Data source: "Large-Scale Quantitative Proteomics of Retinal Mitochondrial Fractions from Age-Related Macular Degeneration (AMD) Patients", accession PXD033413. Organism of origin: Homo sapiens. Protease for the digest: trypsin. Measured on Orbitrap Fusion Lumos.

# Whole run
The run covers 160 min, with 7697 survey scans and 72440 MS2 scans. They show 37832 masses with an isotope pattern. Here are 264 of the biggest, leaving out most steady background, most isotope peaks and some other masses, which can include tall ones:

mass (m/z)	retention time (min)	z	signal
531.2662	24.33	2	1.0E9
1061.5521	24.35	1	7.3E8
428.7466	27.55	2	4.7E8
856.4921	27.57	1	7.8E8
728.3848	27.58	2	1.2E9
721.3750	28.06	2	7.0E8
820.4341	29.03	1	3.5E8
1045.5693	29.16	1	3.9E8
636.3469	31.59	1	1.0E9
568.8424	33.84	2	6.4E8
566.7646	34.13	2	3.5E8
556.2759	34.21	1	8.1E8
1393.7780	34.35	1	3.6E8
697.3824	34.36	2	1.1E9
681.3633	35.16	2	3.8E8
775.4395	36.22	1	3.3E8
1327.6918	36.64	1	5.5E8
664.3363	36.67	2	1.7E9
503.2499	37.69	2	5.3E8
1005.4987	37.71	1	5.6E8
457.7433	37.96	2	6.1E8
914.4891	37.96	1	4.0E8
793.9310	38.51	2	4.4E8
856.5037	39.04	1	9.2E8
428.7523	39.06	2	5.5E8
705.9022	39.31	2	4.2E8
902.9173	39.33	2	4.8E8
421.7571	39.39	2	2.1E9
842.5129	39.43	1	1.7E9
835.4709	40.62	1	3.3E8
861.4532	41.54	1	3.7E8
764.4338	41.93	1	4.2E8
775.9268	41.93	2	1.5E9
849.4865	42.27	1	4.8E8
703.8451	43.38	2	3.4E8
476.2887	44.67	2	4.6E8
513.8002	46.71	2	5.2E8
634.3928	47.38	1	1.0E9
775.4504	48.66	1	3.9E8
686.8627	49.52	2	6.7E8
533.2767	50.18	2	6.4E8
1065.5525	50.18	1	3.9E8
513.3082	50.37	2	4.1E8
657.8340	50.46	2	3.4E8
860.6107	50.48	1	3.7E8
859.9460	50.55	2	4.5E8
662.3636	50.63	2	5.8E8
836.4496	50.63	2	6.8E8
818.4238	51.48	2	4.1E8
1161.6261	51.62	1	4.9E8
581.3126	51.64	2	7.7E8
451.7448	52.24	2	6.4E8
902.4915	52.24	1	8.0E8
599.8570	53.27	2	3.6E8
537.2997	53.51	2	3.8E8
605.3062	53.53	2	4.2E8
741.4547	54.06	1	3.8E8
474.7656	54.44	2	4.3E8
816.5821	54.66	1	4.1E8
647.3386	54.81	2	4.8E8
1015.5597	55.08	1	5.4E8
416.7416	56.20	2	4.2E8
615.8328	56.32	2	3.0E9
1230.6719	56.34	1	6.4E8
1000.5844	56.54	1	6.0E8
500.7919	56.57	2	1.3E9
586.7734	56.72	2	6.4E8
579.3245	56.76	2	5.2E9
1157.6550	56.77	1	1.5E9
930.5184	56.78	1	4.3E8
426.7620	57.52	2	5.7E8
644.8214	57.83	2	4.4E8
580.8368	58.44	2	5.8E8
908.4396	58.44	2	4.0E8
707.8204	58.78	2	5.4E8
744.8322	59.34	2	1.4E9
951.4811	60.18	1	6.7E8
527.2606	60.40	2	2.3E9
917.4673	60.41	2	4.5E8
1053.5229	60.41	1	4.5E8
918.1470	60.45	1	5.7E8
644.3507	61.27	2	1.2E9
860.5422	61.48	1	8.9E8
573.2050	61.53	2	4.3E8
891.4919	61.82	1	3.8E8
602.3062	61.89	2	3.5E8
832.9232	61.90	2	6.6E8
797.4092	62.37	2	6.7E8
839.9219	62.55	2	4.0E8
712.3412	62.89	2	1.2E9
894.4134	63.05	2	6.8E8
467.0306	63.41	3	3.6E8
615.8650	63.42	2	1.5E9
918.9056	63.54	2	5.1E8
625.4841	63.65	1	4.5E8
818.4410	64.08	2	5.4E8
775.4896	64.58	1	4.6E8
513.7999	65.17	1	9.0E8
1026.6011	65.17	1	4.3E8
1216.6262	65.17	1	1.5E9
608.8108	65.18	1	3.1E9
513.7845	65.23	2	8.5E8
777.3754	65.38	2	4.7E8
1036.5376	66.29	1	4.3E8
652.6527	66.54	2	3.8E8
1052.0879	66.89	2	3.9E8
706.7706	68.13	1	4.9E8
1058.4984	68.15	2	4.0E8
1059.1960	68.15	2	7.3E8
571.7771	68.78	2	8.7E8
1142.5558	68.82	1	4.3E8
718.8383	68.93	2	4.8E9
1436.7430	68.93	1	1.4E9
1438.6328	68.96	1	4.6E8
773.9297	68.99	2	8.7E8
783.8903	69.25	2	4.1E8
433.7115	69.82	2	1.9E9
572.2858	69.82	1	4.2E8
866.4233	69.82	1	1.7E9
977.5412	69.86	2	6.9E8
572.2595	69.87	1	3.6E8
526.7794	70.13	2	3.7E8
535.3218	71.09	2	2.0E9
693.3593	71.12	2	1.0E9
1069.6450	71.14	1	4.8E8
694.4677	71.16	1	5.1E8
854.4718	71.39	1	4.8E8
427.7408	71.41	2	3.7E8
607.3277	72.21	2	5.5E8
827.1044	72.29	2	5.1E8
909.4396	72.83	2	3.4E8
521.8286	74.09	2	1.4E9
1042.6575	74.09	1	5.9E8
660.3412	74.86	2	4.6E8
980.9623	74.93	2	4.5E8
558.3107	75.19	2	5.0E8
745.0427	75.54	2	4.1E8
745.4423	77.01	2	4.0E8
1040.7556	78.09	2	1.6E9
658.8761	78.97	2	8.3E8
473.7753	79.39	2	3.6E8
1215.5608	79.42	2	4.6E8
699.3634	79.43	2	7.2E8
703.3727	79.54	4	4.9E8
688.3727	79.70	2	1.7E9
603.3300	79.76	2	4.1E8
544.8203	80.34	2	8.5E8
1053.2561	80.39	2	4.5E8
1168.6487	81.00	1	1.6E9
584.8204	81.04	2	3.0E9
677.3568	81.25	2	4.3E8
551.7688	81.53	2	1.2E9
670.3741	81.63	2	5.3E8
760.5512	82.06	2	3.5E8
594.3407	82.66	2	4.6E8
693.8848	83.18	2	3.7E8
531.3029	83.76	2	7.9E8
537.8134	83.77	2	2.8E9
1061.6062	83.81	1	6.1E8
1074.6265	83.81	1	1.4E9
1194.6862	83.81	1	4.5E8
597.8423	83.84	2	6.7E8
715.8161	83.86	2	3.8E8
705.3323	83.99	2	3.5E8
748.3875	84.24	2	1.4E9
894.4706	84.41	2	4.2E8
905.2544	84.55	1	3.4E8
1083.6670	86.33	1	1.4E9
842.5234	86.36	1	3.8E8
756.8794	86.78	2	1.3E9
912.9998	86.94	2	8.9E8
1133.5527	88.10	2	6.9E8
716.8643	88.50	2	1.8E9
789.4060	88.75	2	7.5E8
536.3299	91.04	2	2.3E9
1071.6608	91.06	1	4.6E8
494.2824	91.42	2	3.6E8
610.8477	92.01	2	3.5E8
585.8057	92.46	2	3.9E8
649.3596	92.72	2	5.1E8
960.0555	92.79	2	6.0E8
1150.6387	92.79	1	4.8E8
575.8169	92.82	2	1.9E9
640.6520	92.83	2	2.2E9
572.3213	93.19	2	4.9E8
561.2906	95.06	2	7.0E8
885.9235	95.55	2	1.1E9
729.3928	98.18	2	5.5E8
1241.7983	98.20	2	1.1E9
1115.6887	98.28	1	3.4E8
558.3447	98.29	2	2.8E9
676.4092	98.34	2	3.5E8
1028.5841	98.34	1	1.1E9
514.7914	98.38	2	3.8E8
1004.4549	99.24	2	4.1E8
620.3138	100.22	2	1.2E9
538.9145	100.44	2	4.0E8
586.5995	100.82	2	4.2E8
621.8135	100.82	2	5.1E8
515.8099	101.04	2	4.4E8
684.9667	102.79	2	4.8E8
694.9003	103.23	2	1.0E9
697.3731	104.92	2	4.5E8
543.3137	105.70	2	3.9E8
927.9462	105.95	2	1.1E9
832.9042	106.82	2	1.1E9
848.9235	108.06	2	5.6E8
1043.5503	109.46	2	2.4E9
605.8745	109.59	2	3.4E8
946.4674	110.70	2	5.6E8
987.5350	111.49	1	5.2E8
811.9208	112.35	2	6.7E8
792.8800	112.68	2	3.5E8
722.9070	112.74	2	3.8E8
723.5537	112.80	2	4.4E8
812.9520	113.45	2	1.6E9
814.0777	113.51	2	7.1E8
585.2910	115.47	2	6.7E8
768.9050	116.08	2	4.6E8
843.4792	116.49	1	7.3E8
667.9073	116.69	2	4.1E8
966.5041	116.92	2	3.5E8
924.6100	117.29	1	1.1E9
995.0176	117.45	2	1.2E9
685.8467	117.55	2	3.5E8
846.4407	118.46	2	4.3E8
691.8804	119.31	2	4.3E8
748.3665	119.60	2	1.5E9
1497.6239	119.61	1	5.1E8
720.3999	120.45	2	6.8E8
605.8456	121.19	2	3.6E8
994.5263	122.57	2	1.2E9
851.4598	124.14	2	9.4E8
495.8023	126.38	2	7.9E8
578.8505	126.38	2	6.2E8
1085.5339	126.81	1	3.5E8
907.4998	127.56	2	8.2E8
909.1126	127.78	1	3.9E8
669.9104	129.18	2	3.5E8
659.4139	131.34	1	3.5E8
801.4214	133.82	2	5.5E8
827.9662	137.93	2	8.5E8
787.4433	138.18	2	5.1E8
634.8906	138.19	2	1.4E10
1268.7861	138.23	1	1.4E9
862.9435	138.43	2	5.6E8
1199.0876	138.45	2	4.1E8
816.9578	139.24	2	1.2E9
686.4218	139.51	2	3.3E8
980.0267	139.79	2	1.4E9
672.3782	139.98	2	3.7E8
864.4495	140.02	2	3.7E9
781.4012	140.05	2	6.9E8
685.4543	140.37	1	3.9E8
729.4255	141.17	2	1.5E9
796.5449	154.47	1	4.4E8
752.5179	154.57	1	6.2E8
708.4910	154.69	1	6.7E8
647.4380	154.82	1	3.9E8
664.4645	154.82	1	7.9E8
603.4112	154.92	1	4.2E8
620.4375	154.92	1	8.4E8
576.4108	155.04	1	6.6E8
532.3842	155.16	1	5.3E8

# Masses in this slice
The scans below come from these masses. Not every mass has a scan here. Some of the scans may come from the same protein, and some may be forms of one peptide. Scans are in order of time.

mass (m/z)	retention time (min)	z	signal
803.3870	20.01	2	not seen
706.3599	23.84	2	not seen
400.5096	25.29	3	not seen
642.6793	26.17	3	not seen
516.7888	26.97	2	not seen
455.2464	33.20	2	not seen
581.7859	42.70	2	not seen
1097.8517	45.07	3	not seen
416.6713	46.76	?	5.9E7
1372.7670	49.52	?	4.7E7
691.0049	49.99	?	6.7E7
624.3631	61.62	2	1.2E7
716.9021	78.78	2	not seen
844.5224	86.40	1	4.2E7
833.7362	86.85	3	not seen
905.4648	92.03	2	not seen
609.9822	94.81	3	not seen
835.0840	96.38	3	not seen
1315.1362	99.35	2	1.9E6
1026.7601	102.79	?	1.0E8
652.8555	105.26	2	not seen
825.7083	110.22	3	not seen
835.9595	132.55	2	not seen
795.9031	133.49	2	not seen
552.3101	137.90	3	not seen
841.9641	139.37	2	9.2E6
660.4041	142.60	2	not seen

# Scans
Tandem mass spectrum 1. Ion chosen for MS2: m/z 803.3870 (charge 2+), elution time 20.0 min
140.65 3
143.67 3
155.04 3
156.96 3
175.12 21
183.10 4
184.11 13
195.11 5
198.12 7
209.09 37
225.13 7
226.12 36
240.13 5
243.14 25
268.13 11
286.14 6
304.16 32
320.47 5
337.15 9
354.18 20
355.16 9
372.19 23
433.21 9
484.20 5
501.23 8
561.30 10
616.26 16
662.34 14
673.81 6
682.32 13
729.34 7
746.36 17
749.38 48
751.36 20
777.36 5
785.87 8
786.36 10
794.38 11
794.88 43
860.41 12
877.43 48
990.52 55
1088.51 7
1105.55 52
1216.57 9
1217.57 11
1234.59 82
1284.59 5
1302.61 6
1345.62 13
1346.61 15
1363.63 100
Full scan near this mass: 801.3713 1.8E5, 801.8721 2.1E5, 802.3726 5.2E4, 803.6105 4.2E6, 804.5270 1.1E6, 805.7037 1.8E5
Fragment matches: {"175.12": "y(1)", "304.16": "y(2)", "433.21": "y(3)", "561.30": "y(4)", "662.34": "y(5)", "749.38": "y(6)", "877.43": "y(7)", "990.52": "y(8)", "1105.55": "y(9)", "1234.59": "y(10)", "1363.63": "y(11)", "682.32": "y(11)^2", "746.36": "y(12)^2", "243.14": "b(2)", "372.19": "b(3)", "501.23": "b(4)", "616.26": "b(5)", "729.34": "b(6)", "1302.61": "b(11)", "860.41": "y(7)-NH3", "1088.51": "y(9)-NH3", "1216.57": "y(10)-H2O", "1217.57": "y(10)-NH3", "1345.62": "y(11)-H2O", "1346.61": "y(11)-NH3", "673.81": "y(11)-NH3^2", "225.13": "b(2)-H2O", "226.12": "b(2)-NH3", "354.18": "b(3)-H2O", "355.16": "b(3)-NH3", "484.20": "b(4)-NH3", "1284.59": "b(11)-H2O", "794.38": "prec-H2O^2", "794.88": "prec-NH3^2"}
Match: NKEEDLQSTKEER
Estimated probability: 99%
Protein: Endoplasmic reticulum lectin 1 (ERLEC1, Q96DZ1)

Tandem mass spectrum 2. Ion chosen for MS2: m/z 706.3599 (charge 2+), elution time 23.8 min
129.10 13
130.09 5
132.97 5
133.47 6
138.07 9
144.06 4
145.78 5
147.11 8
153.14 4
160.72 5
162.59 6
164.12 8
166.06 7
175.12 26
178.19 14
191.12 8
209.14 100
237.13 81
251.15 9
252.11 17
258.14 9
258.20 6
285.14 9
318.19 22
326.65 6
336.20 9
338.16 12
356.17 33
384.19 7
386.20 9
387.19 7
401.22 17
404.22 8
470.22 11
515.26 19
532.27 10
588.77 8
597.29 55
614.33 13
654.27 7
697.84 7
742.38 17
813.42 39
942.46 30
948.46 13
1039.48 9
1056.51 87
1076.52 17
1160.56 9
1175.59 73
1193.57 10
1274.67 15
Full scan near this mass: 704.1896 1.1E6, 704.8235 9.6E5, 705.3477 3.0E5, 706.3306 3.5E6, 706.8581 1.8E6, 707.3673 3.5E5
Fragment matches: {"147.11": "y(1)", "404.22": "y(3)", "532.27": "y(4)", "948.46": "y(8)", "1076.52": "y(9)", "1175.59": "y(10)", "1274.67": "y(11)", "237.13": "b(2)", "336.20": "b(3)", "129.10": "y(1)-H2O", "130.09": "y(1)-NH3", "258.14": "y(2)-H2O", "386.20": "y(3)-H2O", "387.19": "y(3)-NH3", "318.19": "b(3)-H2O", "209.14": "a(2)", "697.84": "prec-NH3^2"}
Match: HVVQS[Formyl]ISTQQEK
Estimated probability: 35%
Next best: HVVQSIS[Formyl]TQQEK (prob. 35%); HVVQSIST[Formyl]QQEK (prob. 15%)
These differ only in where the modification sits.
Protein: ATP synthase peripheral stalk subunit b, mitochondrial (ATP5PB, P24539)

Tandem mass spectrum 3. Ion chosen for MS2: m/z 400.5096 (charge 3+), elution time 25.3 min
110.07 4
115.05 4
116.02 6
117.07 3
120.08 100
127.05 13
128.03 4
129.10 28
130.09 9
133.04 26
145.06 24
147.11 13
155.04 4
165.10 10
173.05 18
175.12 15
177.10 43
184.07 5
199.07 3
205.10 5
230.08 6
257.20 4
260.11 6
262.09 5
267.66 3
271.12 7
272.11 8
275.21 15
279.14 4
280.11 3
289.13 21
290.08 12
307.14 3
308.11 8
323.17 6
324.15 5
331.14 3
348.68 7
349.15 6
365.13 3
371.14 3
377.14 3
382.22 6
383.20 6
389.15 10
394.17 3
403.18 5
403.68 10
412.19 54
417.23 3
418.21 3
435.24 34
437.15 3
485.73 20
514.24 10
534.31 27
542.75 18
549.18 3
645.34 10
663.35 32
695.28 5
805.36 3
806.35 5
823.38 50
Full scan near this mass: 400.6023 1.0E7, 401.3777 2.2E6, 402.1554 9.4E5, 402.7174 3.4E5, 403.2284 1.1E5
Fragment matches: {"147.11": "y(1)", "275.21": "y(2)", "435.24": "y(3)", "534.31": "y(4)", "267.66": "y(4)^2", "663.35": "y(5)", "823.38": "y(6)", "412.19": "y(6)^2", "485.73": "y(7)^2", "324.15": "y(7)^3", "514.24": "y(8)^2", "542.75": "y(9)^2", "173.05": "b(2)", "230.08": "b(3)", "377.14": "b(4)", "129.10": "y(1)-H2O", "130.09": "y(1)-NH3", "257.20": "y(2)-H2O", "417.23": "y(3)-H2O", "418.21": "y(3)-NH3", "645.34": "y(5)-H2O", "323.17": "y(5)-H2O^2", "805.36": "y(6)-H2O", "806.35": "y(6)-NH3", "403.18": "y(6)-H2O^2", "403.68": "y(6)-NH3^2", "155.04": "b(2)-H2O", "145.06": "a(2)", "349.15": "a(4)", "115.05": "internal-GG", "177.10": "internal-GF-CO", "205.10": "internal-GF", "260.11": "internal-VC[Carbamidomethyl]", "262.09": "internal-C[Carbamidomethyl]E-CO", "280.11": "internal-FC[Carbamidomethyl]-CO", "289.13": "internal-C[Carbamidomethyl]K", "290.08": "internal-C[Carbamidomethyl]E", "308.11": "internal-FC[Carbamidomethyl]", "365.13": "internal-GFC[Carbamidomethyl]", "371.14": "internal-C[Carbamidomethyl]EV-H2O", "389.15": "internal-C[Carbamidomethyl]EV", "437.15": "internal-FC[Carbamidomethyl]E", "549.18": "internal-C[Carbamidomethyl]EVC[Carbamidomethyl]", "120.08": "F immonium", "133.04": "C(cam) immonium"}
Match: DGGFC[Carbamidomethyl]EVC[Carbamidomethyl]KK
Estimated probability: 99%
Protein: Prosaposin (PSAP, P07602)

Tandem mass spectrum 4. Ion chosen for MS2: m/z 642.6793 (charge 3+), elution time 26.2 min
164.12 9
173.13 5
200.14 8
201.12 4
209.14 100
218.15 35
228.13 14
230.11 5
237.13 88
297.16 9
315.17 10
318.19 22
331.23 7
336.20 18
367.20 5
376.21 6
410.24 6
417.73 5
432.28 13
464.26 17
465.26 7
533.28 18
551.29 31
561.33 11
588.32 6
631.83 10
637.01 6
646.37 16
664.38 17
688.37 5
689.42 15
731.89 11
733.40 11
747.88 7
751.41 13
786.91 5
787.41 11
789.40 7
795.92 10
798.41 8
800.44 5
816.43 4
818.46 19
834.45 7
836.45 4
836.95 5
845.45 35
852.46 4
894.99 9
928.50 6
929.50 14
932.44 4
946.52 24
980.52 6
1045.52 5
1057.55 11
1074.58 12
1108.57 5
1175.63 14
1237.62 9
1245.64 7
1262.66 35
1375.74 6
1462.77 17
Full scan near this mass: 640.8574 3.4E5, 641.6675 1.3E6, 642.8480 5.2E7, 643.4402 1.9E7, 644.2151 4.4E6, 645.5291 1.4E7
Fragment matches: {"218.15": "y(2)", "331.23": "y(3)", "432.28": "y(4)", "561.33": "y(5)", "689.42": "y(6)", "818.46": "y(7)", "946.52": "y(8)", "1074.58": "y(9)", "1175.63": "y(10)", "588.32": "y(10)^2", "1262.66": "y(11)", "631.83": "y(11)^2", "1375.74": "y(12)", "688.37": "y(12)^2", "1462.77": "y(13)", "731.89": "y(13)^2", "795.92": "y(14)^2", "845.45": "y(15)^2", "894.99": "y(16)^2", "237.13": "b(2)", "336.20": "b(3)", "464.26": "b(4)", "551.29": "b(5)", "664.38": "b(6)", "751.41": "b(7)", "376.21": "b(7)^2", "852.46": "b(8)", "980.52": "b(9)", "1108.57": "b(10)", "1237.62": "b(11)", "747.88": "b(13)^2", "798.41": "b(14)^2", "200.14": "y(2)-H2O", "201.12": "y(2)-NH3", "928.50": "y(8)-H2O", "929.50": "y(8)-NH3", "1057.55": "y(9)-NH3", "1245.64": "y(11)-NH3", "786.91": "y(14)-H2O^2", "787.41": "y(14)-NH3^2", "836.45": "y(15)-H2O^2", "836.95": "y(15)-NH3^2", "318.19": "b(3)-H2O", "533.28": "b(5)-H2O", "646.37": "b(6)-H2O", "733.40": "b(7)-H2O", "367.20": "b(7)-H2O^2", "834.45": "b(8)-H2O", "417.73": "b(8)-H2O^2", "789.40": "b(14)-H2O^2", "209.14": "a(2)", "637.01": "prec-NH3^3", "228.13": "internal-VQ", "230.11": "internal-TQ", "297.16": "internal-VQS-H2O", "315.17": "internal-VQS"}
Match: HVVQSISTQQEKETIAK
Estimated probability: 99%
Protein: ATP synthase peripheral stalk subunit b, mitochondrial (ATP5PB, P24539)

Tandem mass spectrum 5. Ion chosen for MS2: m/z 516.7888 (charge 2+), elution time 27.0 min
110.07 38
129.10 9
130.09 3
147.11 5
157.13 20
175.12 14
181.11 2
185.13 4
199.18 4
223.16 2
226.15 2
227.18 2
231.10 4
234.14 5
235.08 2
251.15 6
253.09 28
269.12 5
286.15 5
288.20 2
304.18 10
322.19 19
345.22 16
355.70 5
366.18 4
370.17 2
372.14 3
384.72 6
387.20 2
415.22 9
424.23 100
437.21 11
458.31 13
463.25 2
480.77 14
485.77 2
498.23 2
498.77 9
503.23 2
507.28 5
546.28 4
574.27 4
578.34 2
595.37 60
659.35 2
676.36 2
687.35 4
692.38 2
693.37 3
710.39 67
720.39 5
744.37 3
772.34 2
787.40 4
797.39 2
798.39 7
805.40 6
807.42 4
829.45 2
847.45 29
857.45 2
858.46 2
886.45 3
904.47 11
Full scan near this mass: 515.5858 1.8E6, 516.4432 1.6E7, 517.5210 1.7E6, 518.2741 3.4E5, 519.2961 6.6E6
Fragment matches: {"175.12": "y(1)", "288.20": "y(2)", "345.22": "y(3)", "458.31": "y(4)", "595.37": "y(5)", "710.39": "y(6)", "355.70": "y(6)^2", "847.45": "y(7)", "424.23": "y(7)^2", "480.77": "y(8)^2", "185.13": "b(2)", "322.19": "b(3)", "437.21": "b(4)", "574.27": "b(5)", "687.35": "b(6)", "744.37": "b(7)", "857.45": "b(8)", "578.34": "y(5)-NH3", "692.38": "y(6)-H2O", "693.37": "y(6)-NH3", "415.22": "y(7)-H2O^2", "304.18": "b(3)-H2O", "157.13": "a(2)", "546.28": "a(5)", "507.28": "prec-H2O^2", "223.16": "internal-LH-CO", "251.15": "internal-LH", "253.09": "internal-HD", "366.18": "internal-LHD", "503.23": "internal-LHDH", "110.07": "H immonium", "858.46": "b(8) isotope"}
Match: ALHDHLGLR via the M+1 peak
Estimated probability: 90%
Protein: Long-chain fatty acid transport protein 2 (SLC27A2, O14975)

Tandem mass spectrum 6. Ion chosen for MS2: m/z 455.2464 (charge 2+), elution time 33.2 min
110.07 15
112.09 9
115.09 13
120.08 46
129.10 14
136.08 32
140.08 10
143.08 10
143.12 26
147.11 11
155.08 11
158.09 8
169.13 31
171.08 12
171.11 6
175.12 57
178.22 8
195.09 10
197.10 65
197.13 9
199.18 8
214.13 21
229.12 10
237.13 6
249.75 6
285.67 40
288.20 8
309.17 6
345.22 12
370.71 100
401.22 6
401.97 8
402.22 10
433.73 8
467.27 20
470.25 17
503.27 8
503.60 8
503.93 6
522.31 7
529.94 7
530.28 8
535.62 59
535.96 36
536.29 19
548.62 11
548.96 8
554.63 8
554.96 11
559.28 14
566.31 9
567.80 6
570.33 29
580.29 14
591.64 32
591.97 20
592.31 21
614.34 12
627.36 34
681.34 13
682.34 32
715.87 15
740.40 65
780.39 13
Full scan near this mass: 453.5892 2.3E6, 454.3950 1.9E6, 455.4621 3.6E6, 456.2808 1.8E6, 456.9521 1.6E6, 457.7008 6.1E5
Fragment matches: none
Match: unassigned

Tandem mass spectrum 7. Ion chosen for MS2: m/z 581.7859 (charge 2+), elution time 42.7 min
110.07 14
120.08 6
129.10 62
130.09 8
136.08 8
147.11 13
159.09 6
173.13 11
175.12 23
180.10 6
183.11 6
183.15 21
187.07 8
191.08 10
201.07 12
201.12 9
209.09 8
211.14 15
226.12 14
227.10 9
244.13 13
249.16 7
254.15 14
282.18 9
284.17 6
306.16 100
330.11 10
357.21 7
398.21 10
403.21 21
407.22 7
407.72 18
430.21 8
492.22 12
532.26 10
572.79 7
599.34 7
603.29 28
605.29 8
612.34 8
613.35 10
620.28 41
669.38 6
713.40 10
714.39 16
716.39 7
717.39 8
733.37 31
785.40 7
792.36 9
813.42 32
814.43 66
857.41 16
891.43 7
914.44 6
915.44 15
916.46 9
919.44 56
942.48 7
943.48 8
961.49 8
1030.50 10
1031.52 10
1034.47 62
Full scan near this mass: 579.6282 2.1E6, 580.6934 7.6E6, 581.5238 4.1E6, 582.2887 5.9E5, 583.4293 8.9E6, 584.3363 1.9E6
Fragment matches: {"175.12": "y(1)", "306.16": "y(2)", "492.22": "y(4)", "620.28": "y(5)", "733.37": "y(6)", "919.44": "y(7)", "1034.47": "y(8)", "244.13": "b(2)", "430.21": "b(3)", "857.41": "b(7)", "226.12": "b(2)-H2O", "227.10": "b(2)-NH3", "159.09": "W immonium"}
Match: KDWLQADMR
Estimated probability: 99%
Protein: Solute carrier family 12 member 2 (SLC12A2, P55011)

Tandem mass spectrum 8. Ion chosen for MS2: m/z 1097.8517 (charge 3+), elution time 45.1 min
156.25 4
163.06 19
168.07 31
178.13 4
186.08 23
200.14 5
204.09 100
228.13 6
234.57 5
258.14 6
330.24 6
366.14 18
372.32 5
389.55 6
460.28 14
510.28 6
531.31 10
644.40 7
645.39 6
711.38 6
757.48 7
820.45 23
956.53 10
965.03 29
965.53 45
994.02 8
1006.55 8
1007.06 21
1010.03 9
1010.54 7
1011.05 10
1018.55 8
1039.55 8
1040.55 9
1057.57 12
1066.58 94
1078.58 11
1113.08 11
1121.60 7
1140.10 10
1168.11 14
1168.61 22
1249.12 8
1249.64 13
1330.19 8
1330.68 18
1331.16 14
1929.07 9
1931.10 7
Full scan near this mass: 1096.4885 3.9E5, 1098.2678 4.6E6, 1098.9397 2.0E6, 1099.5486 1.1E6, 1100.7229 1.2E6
Fragment matches: {"460.28": "y(4)", "531.31": "y(5)", "644.40": "y(6)", "757.48": "y(7)", "228.13": "b(2)", "258.14": "y(2)-H2O", "200.14": "a(2)", "168.07": "oxonium HexNAc-2H2O", "186.08": "oxonium HexNAc-H2O", "204.09": "oxonium HexNAc", "366.14": "oxonium HexHexNAc", "711.38": "Y1^3", "965.03": "Y0^2", "1066.58": "Y1^2", "1168.11": "Y2^2", "1929.07": "Y0", "965.53": "Y0^2 isotope", "1168.61": "Y2^2 isotope"}
Match: NLEKNSTKQEILAALEK plus an N-glycan near 1362 Da; its composition is open
Estimated probability: 90%
Protein: Prosaposin (PSAP, P07602)

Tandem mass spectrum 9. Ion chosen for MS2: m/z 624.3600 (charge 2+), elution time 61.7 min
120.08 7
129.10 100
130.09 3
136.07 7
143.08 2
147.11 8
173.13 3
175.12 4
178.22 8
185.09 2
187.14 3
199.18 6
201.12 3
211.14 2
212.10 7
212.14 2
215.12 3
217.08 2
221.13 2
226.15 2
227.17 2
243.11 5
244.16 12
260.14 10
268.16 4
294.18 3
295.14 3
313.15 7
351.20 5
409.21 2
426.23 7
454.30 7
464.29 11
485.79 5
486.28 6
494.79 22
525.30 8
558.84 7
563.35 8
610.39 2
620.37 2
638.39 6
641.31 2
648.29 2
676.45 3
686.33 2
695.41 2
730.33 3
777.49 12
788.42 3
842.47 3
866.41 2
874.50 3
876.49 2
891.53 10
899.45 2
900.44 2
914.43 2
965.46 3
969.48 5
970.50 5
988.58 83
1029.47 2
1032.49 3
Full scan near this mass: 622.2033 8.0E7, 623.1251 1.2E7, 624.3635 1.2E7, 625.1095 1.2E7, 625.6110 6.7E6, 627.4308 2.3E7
Fragment matches: {"147.11": "y(1)", "294.18": "y(2)", "351.20": "y(3)", "464.29": "y(4)", "563.35": "y(5)", "676.45": "y(6)", "777.49": "y(7)", "891.53": "y(8)", "988.58": "y(9)", "494.79": "y(9)^2", "558.84": "y(10)^2", "260.14": "b(2)", "129.10": "y(1)-H2O", "130.09": "y(1)-NH3", "874.50": "y(8)-NH3", "485.79": "y(9)-H2O^2", "486.28": "y(9)-NH3^2", "243.11": "b(2)-NH3", "212.10": "internal-PN", "226.15": "internal-KP", "295.14": "internal-PNT-H2O", "313.15": "internal-PNT", "426.23": "internal-PNTL", "525.30": "internal-PNTLV", "638.39": "internal-PNTLVL", "120.08": "F immonium"}
Match: MKPNTLVLGFK
Estimated probability: 99%
Protein: Solute carrier family 12 member 2 (SLC12A2, P55011)

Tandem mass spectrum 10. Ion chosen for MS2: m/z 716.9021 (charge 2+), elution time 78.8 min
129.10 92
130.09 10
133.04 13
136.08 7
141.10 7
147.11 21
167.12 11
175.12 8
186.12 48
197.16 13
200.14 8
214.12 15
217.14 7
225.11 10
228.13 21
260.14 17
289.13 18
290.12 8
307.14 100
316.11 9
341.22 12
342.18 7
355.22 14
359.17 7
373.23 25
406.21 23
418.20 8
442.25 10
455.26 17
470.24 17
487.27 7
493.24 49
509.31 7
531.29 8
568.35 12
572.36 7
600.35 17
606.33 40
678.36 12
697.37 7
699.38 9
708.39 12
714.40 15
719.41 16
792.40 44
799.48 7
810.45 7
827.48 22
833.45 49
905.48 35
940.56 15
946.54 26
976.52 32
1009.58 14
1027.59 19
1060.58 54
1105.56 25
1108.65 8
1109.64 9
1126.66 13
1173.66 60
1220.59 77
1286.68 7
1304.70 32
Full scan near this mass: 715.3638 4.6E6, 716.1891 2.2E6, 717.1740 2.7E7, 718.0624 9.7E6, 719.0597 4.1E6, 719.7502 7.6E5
Fragment matches: {"147.11": "y(1)", "307.14": "y(2)", "406.21": "y(3)", "493.24": "y(4)", "606.33": "y(5)", "719.41": "y(6)", "833.45": "y(7)", "946.54": "y(8)", "1060.58": "y(9)", "1173.66": "y(10)", "1304.70": "y(11)", "260.14": "b(2)", "373.23": "b(3)", "487.27": "b(4)", "600.35": "b(5)", "714.40": "b(6)", "827.48": "b(7)", "940.56": "b(8)", "1027.59": "b(9)", "1126.66": "b(10)", "129.10": "y(1)-H2O", "130.09": "y(1)-NH3", "289.13": "y(2)-H2O", "290.12": "y(2)-NH3", "355.22": "b(3)-H2O", "470.24": "b(4)-NH3", "697.37": "b(6)-NH3", "810.45": "b(7)-NH3", "1009.58": "b(9)-H2O", "1108.65": "b(10)-H2O", "1109.64": "b(10)-NH3", "572.36": "a(5)", "799.48": "a(7)", "708.39": "prec-NH3^2", "200.14": "internal-IN-CO", "228.13": "internal-IN", "341.22": "internal-INI", "342.18": "internal-NIN", "359.17": "internal-MIN", "455.26": "internal-ININ", "133.04": "C(cam) immonium"}
Match: KMININILSVC[Carbamidomethyl]K
Estimated probability: 99%
Protein: Very-long-chain 3-oxoacyl-CoA reductase (HSD17B12, Q53GQ0)
Probable co-eluting peptide: NVDEAINFINER (2+, m/z 717.35): y(1) 175.12, b(2) 214.12, y(3) 418.20, y(4) 531.29, y(5) 678.36, y(6) 792.40, y(7) 905.48, y(8) 976.52, y(9) 1105.56, y(10) 1220.59

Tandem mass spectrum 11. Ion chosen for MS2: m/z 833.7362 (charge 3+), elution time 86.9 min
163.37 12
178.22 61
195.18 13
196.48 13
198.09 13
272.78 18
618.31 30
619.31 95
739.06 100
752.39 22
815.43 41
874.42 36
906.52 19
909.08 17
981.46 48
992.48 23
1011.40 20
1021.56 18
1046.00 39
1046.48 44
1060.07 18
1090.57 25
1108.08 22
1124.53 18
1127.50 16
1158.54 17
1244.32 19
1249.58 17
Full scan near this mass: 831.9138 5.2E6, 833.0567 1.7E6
Fragment matches: {"752.39": "y(6)", "1124.53": "y(9)", "874.42": "b(15)^2", "981.46": "b(17)^2", "1046.00": "b(18)^2", "1127.50": "b(19)^2"}
Match: RSDYDREALLGVQEDVDEYVK
Estimated probability: 90%
Protein: Reticulocalbin-2 (RCN2, Q14257)

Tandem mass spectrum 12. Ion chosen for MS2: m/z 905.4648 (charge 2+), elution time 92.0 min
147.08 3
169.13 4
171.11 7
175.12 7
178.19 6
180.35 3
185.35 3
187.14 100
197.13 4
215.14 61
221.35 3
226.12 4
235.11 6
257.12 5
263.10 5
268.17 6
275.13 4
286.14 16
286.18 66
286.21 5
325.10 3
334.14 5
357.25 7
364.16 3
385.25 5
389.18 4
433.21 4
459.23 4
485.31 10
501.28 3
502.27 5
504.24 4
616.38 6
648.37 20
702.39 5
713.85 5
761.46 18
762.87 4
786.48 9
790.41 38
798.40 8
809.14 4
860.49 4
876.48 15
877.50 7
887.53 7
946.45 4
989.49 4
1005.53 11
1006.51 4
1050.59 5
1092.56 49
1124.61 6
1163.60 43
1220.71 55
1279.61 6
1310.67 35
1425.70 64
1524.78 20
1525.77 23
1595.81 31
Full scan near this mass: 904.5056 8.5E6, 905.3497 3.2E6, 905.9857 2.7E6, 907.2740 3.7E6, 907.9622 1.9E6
Fragment matches: {"485.31": "y(4)", "648.37": "y(5)", "761.46": "y(6)", "876.48": "y(7)", "1005.53": "y(8)", "1092.56": "y(9)", "1163.60": "y(10)", "1310.67": "y(11)", "1425.70": "y(12)", "1524.78": "y(13)", "762.87": "y(13)^2", "1595.81": "y(14)", "798.40": "y(14)^2", "215.14": "b(2)", "286.18": "b(3)", "385.25": "b(4)", "197.13": "b(2)-H2O", "268.17": "b(3)-H2O", "187.14": "a(2)", "357.25": "a(4)", "171.11": "internal-AV", "226.12": "internal-D[Dehydrated]K", "235.11": "internal-DF-CO", "263.10": "internal-DF", "286.14": "internal-AVD", "389.18": "internal-YD[Dehydrated]K", "502.27": "internal-IYD[Dehydrated]K"}
Match: TIAVDFASEDIYD[Dehydrated]KIK
Estimated probability: 65%
Next best: anything else (prob. 35%)
Protein: Very-long-chain 3-oxoacyl-CoA reductase (HSD17B12, Q53GQ0), if the peptide is right

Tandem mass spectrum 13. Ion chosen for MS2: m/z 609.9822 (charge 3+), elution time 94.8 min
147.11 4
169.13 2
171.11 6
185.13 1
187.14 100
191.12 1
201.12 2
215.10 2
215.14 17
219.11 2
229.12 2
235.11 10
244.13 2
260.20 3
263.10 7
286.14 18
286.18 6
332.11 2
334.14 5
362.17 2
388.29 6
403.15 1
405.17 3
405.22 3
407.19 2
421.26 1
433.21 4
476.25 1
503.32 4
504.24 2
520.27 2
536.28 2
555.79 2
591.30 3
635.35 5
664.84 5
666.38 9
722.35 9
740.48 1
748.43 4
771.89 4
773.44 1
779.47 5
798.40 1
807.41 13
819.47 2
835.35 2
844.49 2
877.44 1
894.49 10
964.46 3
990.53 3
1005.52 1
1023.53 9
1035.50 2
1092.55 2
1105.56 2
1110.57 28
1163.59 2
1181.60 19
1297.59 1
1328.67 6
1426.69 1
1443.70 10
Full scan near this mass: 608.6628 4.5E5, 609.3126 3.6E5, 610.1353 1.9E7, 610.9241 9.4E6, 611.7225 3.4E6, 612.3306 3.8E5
Fragment matches: {"147.11": "y(1)", "260.20": "y(2)", "388.29": "y(3)", "503.32": "y(4)", "666.38": "y(5)", "779.47": "y(6)", "894.49": "y(7)", "1023.53": "y(8)", "1110.57": "y(9)", "555.79": "y(9)^2", "1181.60": "y(10)", "591.30": "y(10)^2", "1328.67": "y(11)", "664.84": "y(11)^2", "1443.70": "y(12)", "722.35": "y(12)^2", "771.89": "y(13)^2", "807.41": "y(14)^2", "215.14": "b(2)", "286.18": "b(3)", "1005.52": "y(8)-H2O", "1092.55": "y(9)-H2O", "1163.59": "y(10)-H2O", "798.40": "y(14)-H2O^2", "187.14": "a(2)", "171.11": "internal-AV", "185.13": "internal-IA", "191.12": "internal-FA-CO", "201.12": "internal-DI-CO", "215.10": "internal-VD", "219.11": "internal-FA", "229.12": "internal-DI", "235.11": "internal-DF-CO", "244.13": "internal-DK", "263.10": "internal-DF", "286.14": "internal-AVD", "332.11": "internal-SED", "334.14": "internal-DFA", "362.17": "internal-VDF", "407.19": "internal-YDK", "433.21": "internal-AVDF", "520.27": "internal-IYDK"}
Match: TIAVDFASEDIYDKIK
Estimated probability: 99%
Protein: Very-long-chain 3-oxoacyl-CoA reductase (HSD17B12, Q53GQ0)

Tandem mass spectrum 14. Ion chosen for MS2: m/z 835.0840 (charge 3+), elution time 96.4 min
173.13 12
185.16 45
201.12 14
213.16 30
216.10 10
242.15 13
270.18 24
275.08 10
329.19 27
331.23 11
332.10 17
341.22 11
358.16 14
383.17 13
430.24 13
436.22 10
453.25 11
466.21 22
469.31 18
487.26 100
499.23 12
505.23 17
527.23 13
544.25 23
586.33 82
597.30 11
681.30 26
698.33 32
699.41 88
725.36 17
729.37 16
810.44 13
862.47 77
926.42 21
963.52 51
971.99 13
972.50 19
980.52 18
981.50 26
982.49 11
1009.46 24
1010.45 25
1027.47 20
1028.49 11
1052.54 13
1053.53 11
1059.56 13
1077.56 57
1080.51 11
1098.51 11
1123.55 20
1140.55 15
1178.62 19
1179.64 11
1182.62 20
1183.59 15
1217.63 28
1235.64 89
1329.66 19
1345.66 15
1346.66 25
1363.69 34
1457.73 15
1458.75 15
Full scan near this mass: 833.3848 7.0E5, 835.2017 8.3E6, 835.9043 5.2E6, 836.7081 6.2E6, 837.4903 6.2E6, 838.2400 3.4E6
Fragment matches: {"329.19": "y(3)", "430.24": "y(4)", "487.26": "y(5)", "586.33": "y(6)", "699.41": "y(7)", "862.47": "y(8)", "963.52": "y(9)", "1077.56": "y(10)", "1178.62": "y(11)", "1235.64": "y(12)", "1363.69": "y(13)", "213.16": "b(2)", "270.18": "b(3)", "544.25": "b(5)", "698.33": "b(7)", "926.42": "b(9)", "1027.47": "b(10)", "1140.55": "b(11)", "1059.56": "y(10)-H2O", "1217.63": "y(12)-H2O", "1346.66": "y(13)-NH3", "1458.75": "y(14)-H2O", "971.99": "y(19)-NH3^2", "527.23": "b(5)-NH3", "681.30": "b(7)-NH3", "1009.46": "b(10)-H2O", "1010.45": "b(10)-NH3", "185.16": "a(2)", "216.10": "internal-TN", "242.15": "internal-LQ", "275.08": "internal-C[Carbamidomethyl]N", "332.10": "internal-GC[Carbamidomethyl]N", "383.17": "internal-PGPM", "597.30": "internal-PGPMTL", "972.50": "y(19)-NH3^2 isotope"}
Match: VLGC[Carbamidomethyl]NPGPMTLQGTNTYLVGTGPR
Estimated probability: 99%
Protein: Endoribonuclease LACTB2 (LACTB2, Q53H82)

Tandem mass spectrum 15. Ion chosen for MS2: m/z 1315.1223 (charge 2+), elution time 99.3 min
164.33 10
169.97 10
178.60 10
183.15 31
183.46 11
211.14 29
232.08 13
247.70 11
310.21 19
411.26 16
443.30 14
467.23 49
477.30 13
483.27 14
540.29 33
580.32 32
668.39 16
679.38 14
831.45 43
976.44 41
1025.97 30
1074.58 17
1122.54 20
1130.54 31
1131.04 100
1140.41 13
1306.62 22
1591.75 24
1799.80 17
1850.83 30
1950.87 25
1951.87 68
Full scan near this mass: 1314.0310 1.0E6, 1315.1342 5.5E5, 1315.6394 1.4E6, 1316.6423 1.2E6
Fragment matches: {"483.27": "y(4)", "540.29": "y(5)", "668.39": "y(6)", "831.45": "y(7)", "1074.58": "y(9)", "1950.87": "y(17)", "1130.54": "y(20)^2", "467.23": "b(4)", "580.32": "b(5)", "679.38": "b(6)", "1122.54": "b(20)^2", "1306.62": "prec-NH3^2", "310.21": "internal-PLV", "411.26": "internal-PLVT"}
Match: C[Pyro-carbamidomethyl]ILPLVTSGDEEEEKDYKGPNPR
Estimated probability: 40%
Next best: anything else (prob. 60%)
Protein: Endoplasmic reticulum lectin 1 (ERLEC1, Q96DZ1), if the peptide is right

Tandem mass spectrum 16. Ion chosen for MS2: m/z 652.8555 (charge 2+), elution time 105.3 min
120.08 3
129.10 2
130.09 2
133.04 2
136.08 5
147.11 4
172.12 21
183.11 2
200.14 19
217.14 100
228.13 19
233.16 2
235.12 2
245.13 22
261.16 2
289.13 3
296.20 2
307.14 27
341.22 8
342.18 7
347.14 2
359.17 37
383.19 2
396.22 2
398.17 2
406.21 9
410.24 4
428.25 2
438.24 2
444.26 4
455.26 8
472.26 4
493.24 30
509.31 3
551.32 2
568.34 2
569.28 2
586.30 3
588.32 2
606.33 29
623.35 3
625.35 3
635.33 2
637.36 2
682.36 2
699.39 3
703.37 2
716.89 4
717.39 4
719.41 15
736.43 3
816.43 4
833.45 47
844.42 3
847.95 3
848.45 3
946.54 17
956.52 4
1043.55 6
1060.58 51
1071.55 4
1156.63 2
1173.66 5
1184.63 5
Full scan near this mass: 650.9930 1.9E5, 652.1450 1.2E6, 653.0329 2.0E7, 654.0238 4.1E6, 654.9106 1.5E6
Compared with scan 10, this peptide measures about 128.09 Da lighter. The peaks in common include scan 10's y(3), y(4), y(5), y(6), y(7), y(8), y(9) and y(10). Shifted by that mass: scan 10's b(3) to 245.13 (b(2) here), b(4) to 359.17 (b(3) here), b(5) to 472.26 (b(4) here), b(6) to 586.30 (b(5) here), b(7) to 699.39 (b(6) here).
Fragment matches: {"147.11": "y(1)", "307.14": "y(2)", "406.21": "y(3)", "493.24": "y(4)", "606.33": "y(5)", "719.41": "y(6)", "833.45": "y(7)", "946.54": "y(8)", "1060.58": "y(9)", "1173.66": "y(10)", "245.13": "b(2)", "359.17": "b(3)", "472.26": "b(4)", "586.30": "b(5)", "699.39": "b(6)", "129.10": "y(1)-H2O", "130.09": "y(1)-NH3", "289.13": "y(2)-H2O", "588.32": "y(5)-H2O", "816.43": "y(7)-NH3", "1043.55": "y(9)-NH3", "1156.63": "y(10)-NH3", "569.28": "b(5)-NH3", "682.36": "b(6)-NH3", "217.14": "a(2)", "444.26": "a(4)", "200.14": "internal-IN-CO", "228.13": "internal-IN", "341.22": "internal-INI", "342.18": "internal-NIN", "347.14": "internal-SVC[Carbamidomethyl]", "428.25": "internal-NILS", "455.26": "internal-ININ", "133.04": "C(cam) immonium"}
Match: MININILSVC[Carbamidomethyl]K
Estimated probability: 99%
Protein: Very-long-chain 3-oxoacyl-CoA reductase (HSD17B12, Q53GQ0)

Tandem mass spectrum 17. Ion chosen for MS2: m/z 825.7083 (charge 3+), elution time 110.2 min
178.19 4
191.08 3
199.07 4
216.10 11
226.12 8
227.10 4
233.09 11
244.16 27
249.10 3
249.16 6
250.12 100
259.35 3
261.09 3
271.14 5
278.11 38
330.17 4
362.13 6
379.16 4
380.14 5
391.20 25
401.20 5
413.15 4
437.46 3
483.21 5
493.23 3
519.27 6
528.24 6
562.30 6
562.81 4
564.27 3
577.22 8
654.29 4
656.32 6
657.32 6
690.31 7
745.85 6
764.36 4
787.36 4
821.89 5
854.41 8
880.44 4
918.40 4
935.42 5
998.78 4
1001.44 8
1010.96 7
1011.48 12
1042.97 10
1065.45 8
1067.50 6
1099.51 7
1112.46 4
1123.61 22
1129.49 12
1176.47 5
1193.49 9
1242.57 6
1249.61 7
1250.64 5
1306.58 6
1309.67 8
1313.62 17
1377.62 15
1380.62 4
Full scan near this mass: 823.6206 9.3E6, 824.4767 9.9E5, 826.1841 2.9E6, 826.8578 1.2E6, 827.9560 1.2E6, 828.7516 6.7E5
Fragment matches: {"244.16": "y(2)", "519.27": "y(4)", "656.32": "y(5)", "787.36": "y(6)", "918.40": "y(7)", "1065.45": "y(8)", "1193.49": "y(9)", "1306.58": "y(10)", "1377.62": "y(11)", "745.85": "y(12)^2", "935.42": "y(15)^2", "1042.97": "y(17)^2", "1099.51": "y(18)^2", "278.11": "b(2)", "391.20": "b(3)", "854.41": "y(7)-CH4SO", "1001.44": "y(8)-CH4SO", "1129.49": "y(9)-CH4SO", "1176.47": "y(9)-NH3", "1313.62": "y(11)-CH4SO", "261.09": "b(2)-NH3", "250.12": "a(2)", "216.10": "internal-SQ", "226.12": "internal-QP", "330.17": "internal-SEI", "362.13": "internal-YSE-H2O", "379.16": "internal-SQY", "380.14": "internal-YSE", "401.20": "internal-SEIA", "493.23": "internal-YSEI"}
Match: NYISQYSEIAIQM[Oxidation]MMHM[Oxidation]QPK
Estimated probability: 95%
Next best: NYISQYSEIAIQMM[Oxidation]MHM[Oxidation]QPK (prob. 5%)
These differ only in where the modification sits.
Protein: Prosaposin (PSAP, P07602)

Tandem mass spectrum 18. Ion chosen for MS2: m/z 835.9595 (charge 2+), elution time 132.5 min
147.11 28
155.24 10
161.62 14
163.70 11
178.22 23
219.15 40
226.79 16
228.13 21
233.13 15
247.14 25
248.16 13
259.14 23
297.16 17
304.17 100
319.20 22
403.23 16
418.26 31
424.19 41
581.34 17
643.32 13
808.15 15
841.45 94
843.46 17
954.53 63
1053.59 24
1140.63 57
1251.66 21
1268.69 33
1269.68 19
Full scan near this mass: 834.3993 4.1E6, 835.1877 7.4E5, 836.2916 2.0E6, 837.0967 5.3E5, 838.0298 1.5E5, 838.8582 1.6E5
Fragment matches: {"147.11": "y(1)", "248.16": "y(2)", "319.20": "y(3)", "418.26": "y(4)", "841.45": "y(7)", "954.53": "y(8)", "1053.59": "y(9)", "1140.63": "y(10)", "1268.69": "y(11)", "304.17": "b(3)", "403.23": "b(4)", "1251.66": "y(11)-NH3", "219.15": "internal-VF-CO", "228.13": "internal-VQ", "247.14": "internal-VF", "424.19": "internal-P[Oxidation]YF"}
Match: GVFVQSVLP[Oxidation]YFVATK
Estimated probability: 65%
Next best: anything else (prob. 35%)
Protein: Very-long-chain 3-oxoacyl-CoA reductase (HSD17B12, Q53GQ0), if the peptide is right

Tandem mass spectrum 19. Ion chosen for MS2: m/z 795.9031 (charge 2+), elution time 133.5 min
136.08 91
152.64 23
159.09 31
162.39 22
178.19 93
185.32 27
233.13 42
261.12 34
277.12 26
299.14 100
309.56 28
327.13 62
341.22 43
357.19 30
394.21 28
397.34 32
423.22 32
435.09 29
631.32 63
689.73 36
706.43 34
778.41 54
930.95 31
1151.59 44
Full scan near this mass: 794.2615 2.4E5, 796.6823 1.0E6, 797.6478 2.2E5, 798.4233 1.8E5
Fragment matches: {"631.32": "y(5)", "778.41": "y(6)", "1151.59": "y(9)", "327.13": "b(2)", "299.14": "a(2)", "136.08": "Y immonium"}
Match: YYLPYIFPNIC[Carbamidomethyl]K
Estimated probability: 90%
Protein: Ral GTPase-activating protein subunit alpha-1 (RALGAPA1, Q6GYQ0)

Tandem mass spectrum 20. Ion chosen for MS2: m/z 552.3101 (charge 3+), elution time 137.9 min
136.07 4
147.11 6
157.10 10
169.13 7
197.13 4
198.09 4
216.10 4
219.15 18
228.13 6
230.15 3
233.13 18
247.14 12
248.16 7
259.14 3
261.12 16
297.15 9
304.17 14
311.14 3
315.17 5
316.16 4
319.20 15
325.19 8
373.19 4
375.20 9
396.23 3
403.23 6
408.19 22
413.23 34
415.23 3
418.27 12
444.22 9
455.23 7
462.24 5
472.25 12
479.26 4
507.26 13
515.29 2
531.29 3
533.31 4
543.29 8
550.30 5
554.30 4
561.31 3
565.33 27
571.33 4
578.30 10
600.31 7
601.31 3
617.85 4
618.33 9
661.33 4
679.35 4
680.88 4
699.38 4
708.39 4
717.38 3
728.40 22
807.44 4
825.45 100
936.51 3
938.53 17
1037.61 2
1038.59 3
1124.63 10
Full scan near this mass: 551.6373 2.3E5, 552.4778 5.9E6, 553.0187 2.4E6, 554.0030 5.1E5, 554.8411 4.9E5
Fragment matches: {"147.11": "y(1)", "248.16": "y(2)", "319.20": "y(3)", "418.27": "y(4)", "565.33": "y(5)", "728.40": "y(6)", "825.45": "y(7)", "413.23": "y(7)^2", "938.53": "y(8)", "1124.63": "y(10)", "157.10": "b(2)", "304.17": "b(3)", "403.23": "b(4)", "531.29": "b(5)", "618.33": "b(6)", "717.38": "b(7)", "230.15": "y(2)-H2O", "807.44": "y(7)-H2O", "617.85": "y(11)-H2O^2", "600.31": "b(6)-H2O", "699.38": "b(7)-H2O", "198.09": "internal-QS-H2O", "216.10": "internal-QS", "219.15": "internal-VF-CO", "228.13": "internal-VQ", "233.13": "internal-PY-CO", "247.14": "internal-VF", "261.12": "internal-PY", "297.15": "internal-VQS-H2O", "311.14": "internal-YF", "315.17": "internal-VQS", "375.20": "internal-FVQ", "408.19": "internal-PYF", "462.24": "internal-FVQS", "507.26": "internal-PYFV", "578.30": "internal-PYFVA", "679.35": "internal-PYFVAT", "136.07": "Y immonium"}
Match: GVFVQSVLPYFVATK
Estimated probability: 99%
Protein: Very-long-chain 3-oxoacyl-CoA reductase (HSD17B12, Q53GQ0)

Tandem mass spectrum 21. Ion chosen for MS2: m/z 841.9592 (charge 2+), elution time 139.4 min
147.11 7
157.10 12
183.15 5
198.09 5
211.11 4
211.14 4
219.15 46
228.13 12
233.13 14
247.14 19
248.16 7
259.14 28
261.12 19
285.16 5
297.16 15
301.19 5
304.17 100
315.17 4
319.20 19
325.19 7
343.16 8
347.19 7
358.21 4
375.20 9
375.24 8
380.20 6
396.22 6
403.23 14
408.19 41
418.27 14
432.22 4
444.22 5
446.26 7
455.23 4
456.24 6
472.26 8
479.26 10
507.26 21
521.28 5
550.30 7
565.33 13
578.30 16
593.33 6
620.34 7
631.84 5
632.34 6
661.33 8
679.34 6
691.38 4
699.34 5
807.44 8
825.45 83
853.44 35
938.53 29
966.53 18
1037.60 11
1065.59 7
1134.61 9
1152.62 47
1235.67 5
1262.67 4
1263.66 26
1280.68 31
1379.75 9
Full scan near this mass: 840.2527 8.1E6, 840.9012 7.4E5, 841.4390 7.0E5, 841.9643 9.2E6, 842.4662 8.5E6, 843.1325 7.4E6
Relative to scan 20, this peptide measures about 28.00 Da heavier. Shared peaks include scan 20's b(4), y(1), y(2), y(3), y(4), y(5), y(7) and y(8). Shifted by that mass: that scan's y(10) to 1152.62.
Fragment matches: {"147.11": "y(1)", "248.16": "y(2)", "319.20": "y(3)", "418.27": "y(4)", "565.33": "y(5)", "825.45": "y(7)", "938.53": "y(8)", "1037.60": "y(9)", "1152.62": "y(10)", "1280.68": "y(11)", "1379.75": "y(12)", "157.10": "b(2)", "304.17": "b(3)", "403.23": "b(4)", "301.19": "y(3)-H2O", "807.44": "y(7)-H2O", "1134.61": "y(10)-H2O", "1262.67": "y(11)-H2O", "1263.66": "y(11)-NH3", "631.84": "y(11)-H2O^2", "375.24": "a(4)", "183.15": "internal-LP-CO", "211.14": "internal-LP", "219.15": "internal-VF-CO", "228.13": "internal-VQ", "233.13": "internal-PY-CO", "247.14": "internal-VF", "261.12": "internal-PY", "343.16": "internal-VQS[Formyl]", "375.20": "internal-FVQ", "408.19": "internal-PYF", "456.24": "internal-QS[Formyl]VL", "507.26": "internal-PYFV", "521.28": "internal-LPYF", "578.30": "internal-PYFVA", "679.34": "internal-PYFVAT", "632.34": "y(11)-H2O^2 isotope"}
Match: GVFVQS[Formyl]VLPYFVATK
Estimated probability: 90%
Protein: Very-long-chain 3-oxoacyl-CoA reductase (HSD17B12, Q53GQ0)

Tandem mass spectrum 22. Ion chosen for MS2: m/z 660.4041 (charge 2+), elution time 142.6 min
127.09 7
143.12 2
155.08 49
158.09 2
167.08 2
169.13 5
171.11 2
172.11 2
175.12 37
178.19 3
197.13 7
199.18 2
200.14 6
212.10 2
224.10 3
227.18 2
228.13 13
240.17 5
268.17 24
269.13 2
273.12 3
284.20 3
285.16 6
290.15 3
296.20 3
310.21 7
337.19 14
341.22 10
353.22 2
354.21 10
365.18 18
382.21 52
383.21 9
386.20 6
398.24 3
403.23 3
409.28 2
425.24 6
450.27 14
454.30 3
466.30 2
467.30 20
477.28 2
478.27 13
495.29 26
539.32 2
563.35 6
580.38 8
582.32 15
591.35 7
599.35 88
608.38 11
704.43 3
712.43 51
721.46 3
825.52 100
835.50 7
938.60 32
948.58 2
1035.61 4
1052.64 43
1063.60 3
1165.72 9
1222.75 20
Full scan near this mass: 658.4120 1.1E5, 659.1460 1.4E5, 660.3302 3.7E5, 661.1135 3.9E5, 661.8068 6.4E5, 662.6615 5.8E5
Fragment matches: none
Match: no confident match

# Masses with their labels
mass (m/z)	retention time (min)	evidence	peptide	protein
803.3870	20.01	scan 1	NKEEDLQSTKEER	ERLEC1
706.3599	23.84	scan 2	HVVQS[Formyl]ISTQQEK (site uncertain)	ATP5PB
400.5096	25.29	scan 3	DGGFC[Carbamidomethyl]EVC[Carbamidomethyl]KK	PSAP
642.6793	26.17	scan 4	HVVQSISTQQEKETIAK	ATP5PB
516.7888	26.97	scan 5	ALHDHLGLR via the M+1 peak	SLC27A2
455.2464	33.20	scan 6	unknown	-
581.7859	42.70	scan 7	KDWLQADMR	SLC12A2
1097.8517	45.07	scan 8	NLEKNSTKQEILAALEK carrying about 1362 Da of N-glycan of unsettled composition	PSAP
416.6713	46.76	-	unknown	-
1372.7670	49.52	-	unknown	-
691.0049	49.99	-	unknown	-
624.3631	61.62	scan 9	MKPNTLVLGFK	SLC12A2
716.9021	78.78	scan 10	KMININILSVC[Carbamidomethyl]K	HSD17B12
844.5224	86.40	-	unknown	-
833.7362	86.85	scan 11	RSDYDREALLGVQEDVDEYVK	RCN2
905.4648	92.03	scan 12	TIAVDFASEDIYD[Dehydrated]KIK (uncertain)	HSD17B12, if the peptide is right
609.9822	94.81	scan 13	TIAVDFASEDIYDKIK	HSD17B12
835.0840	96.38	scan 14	VLGC[Carbamidomethyl]NPGPMTLQGTNTYLVGTGPR	LACTB2
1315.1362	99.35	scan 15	C[Pyro-carbamidomethyl]ILPLVTSGDEEEEKDYKGPNPR (only a guess)	ERLEC1, if the peptide is right
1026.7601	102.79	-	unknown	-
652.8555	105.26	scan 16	MININILSVC[Carbamidomethyl]K	HSD17B12
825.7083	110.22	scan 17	NYISQYSEIAIQM[Oxidation]MMHM[Oxidation]QPK (site uncertain)	PSAP
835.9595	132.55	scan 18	GVFVQSVLP[Oxidation]YFVATK (uncertain)	HSD17B12, if the peptide is right
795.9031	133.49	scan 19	YYLPYIFPNIC[Carbamidomethyl]K	RALGAPA1
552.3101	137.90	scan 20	GVFVQSVLPYFVATK	HSD17B12
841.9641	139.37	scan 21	GVFVQS[Formyl]VLPYFVATK	HSD17B12
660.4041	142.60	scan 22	unknown	-

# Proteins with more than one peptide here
- Scans 2 and 4: 2 peptides of ATP synthase peripheral stalk subunit b, mitochondrial (ATP5PB, P24539). These scans cover residues 222-238 of its 256 residues.
- Scans 3, 8 and 17: 3 peptides of Prosaposin (PSAP, P07602). These scans cover residues 243-262, 405-414 and 422-438 of its 524 residues.
- Scans 7 and 9: 2 peptides of Solute carrier family 12 member 2 (SLC12A2, P55011). These scans cover residues 879-898 of its 1212 residues.
- Scans 10, 13, 16, 20 and 21: 4 peptides of Very-long-chain 3-oxoacyl-CoA reductase (HSD17B12, Q53GQ0). These scans cover residues 104-119, 156-167 and 224-238 of its 312 residues. Scans 12 and 18 may belong here too.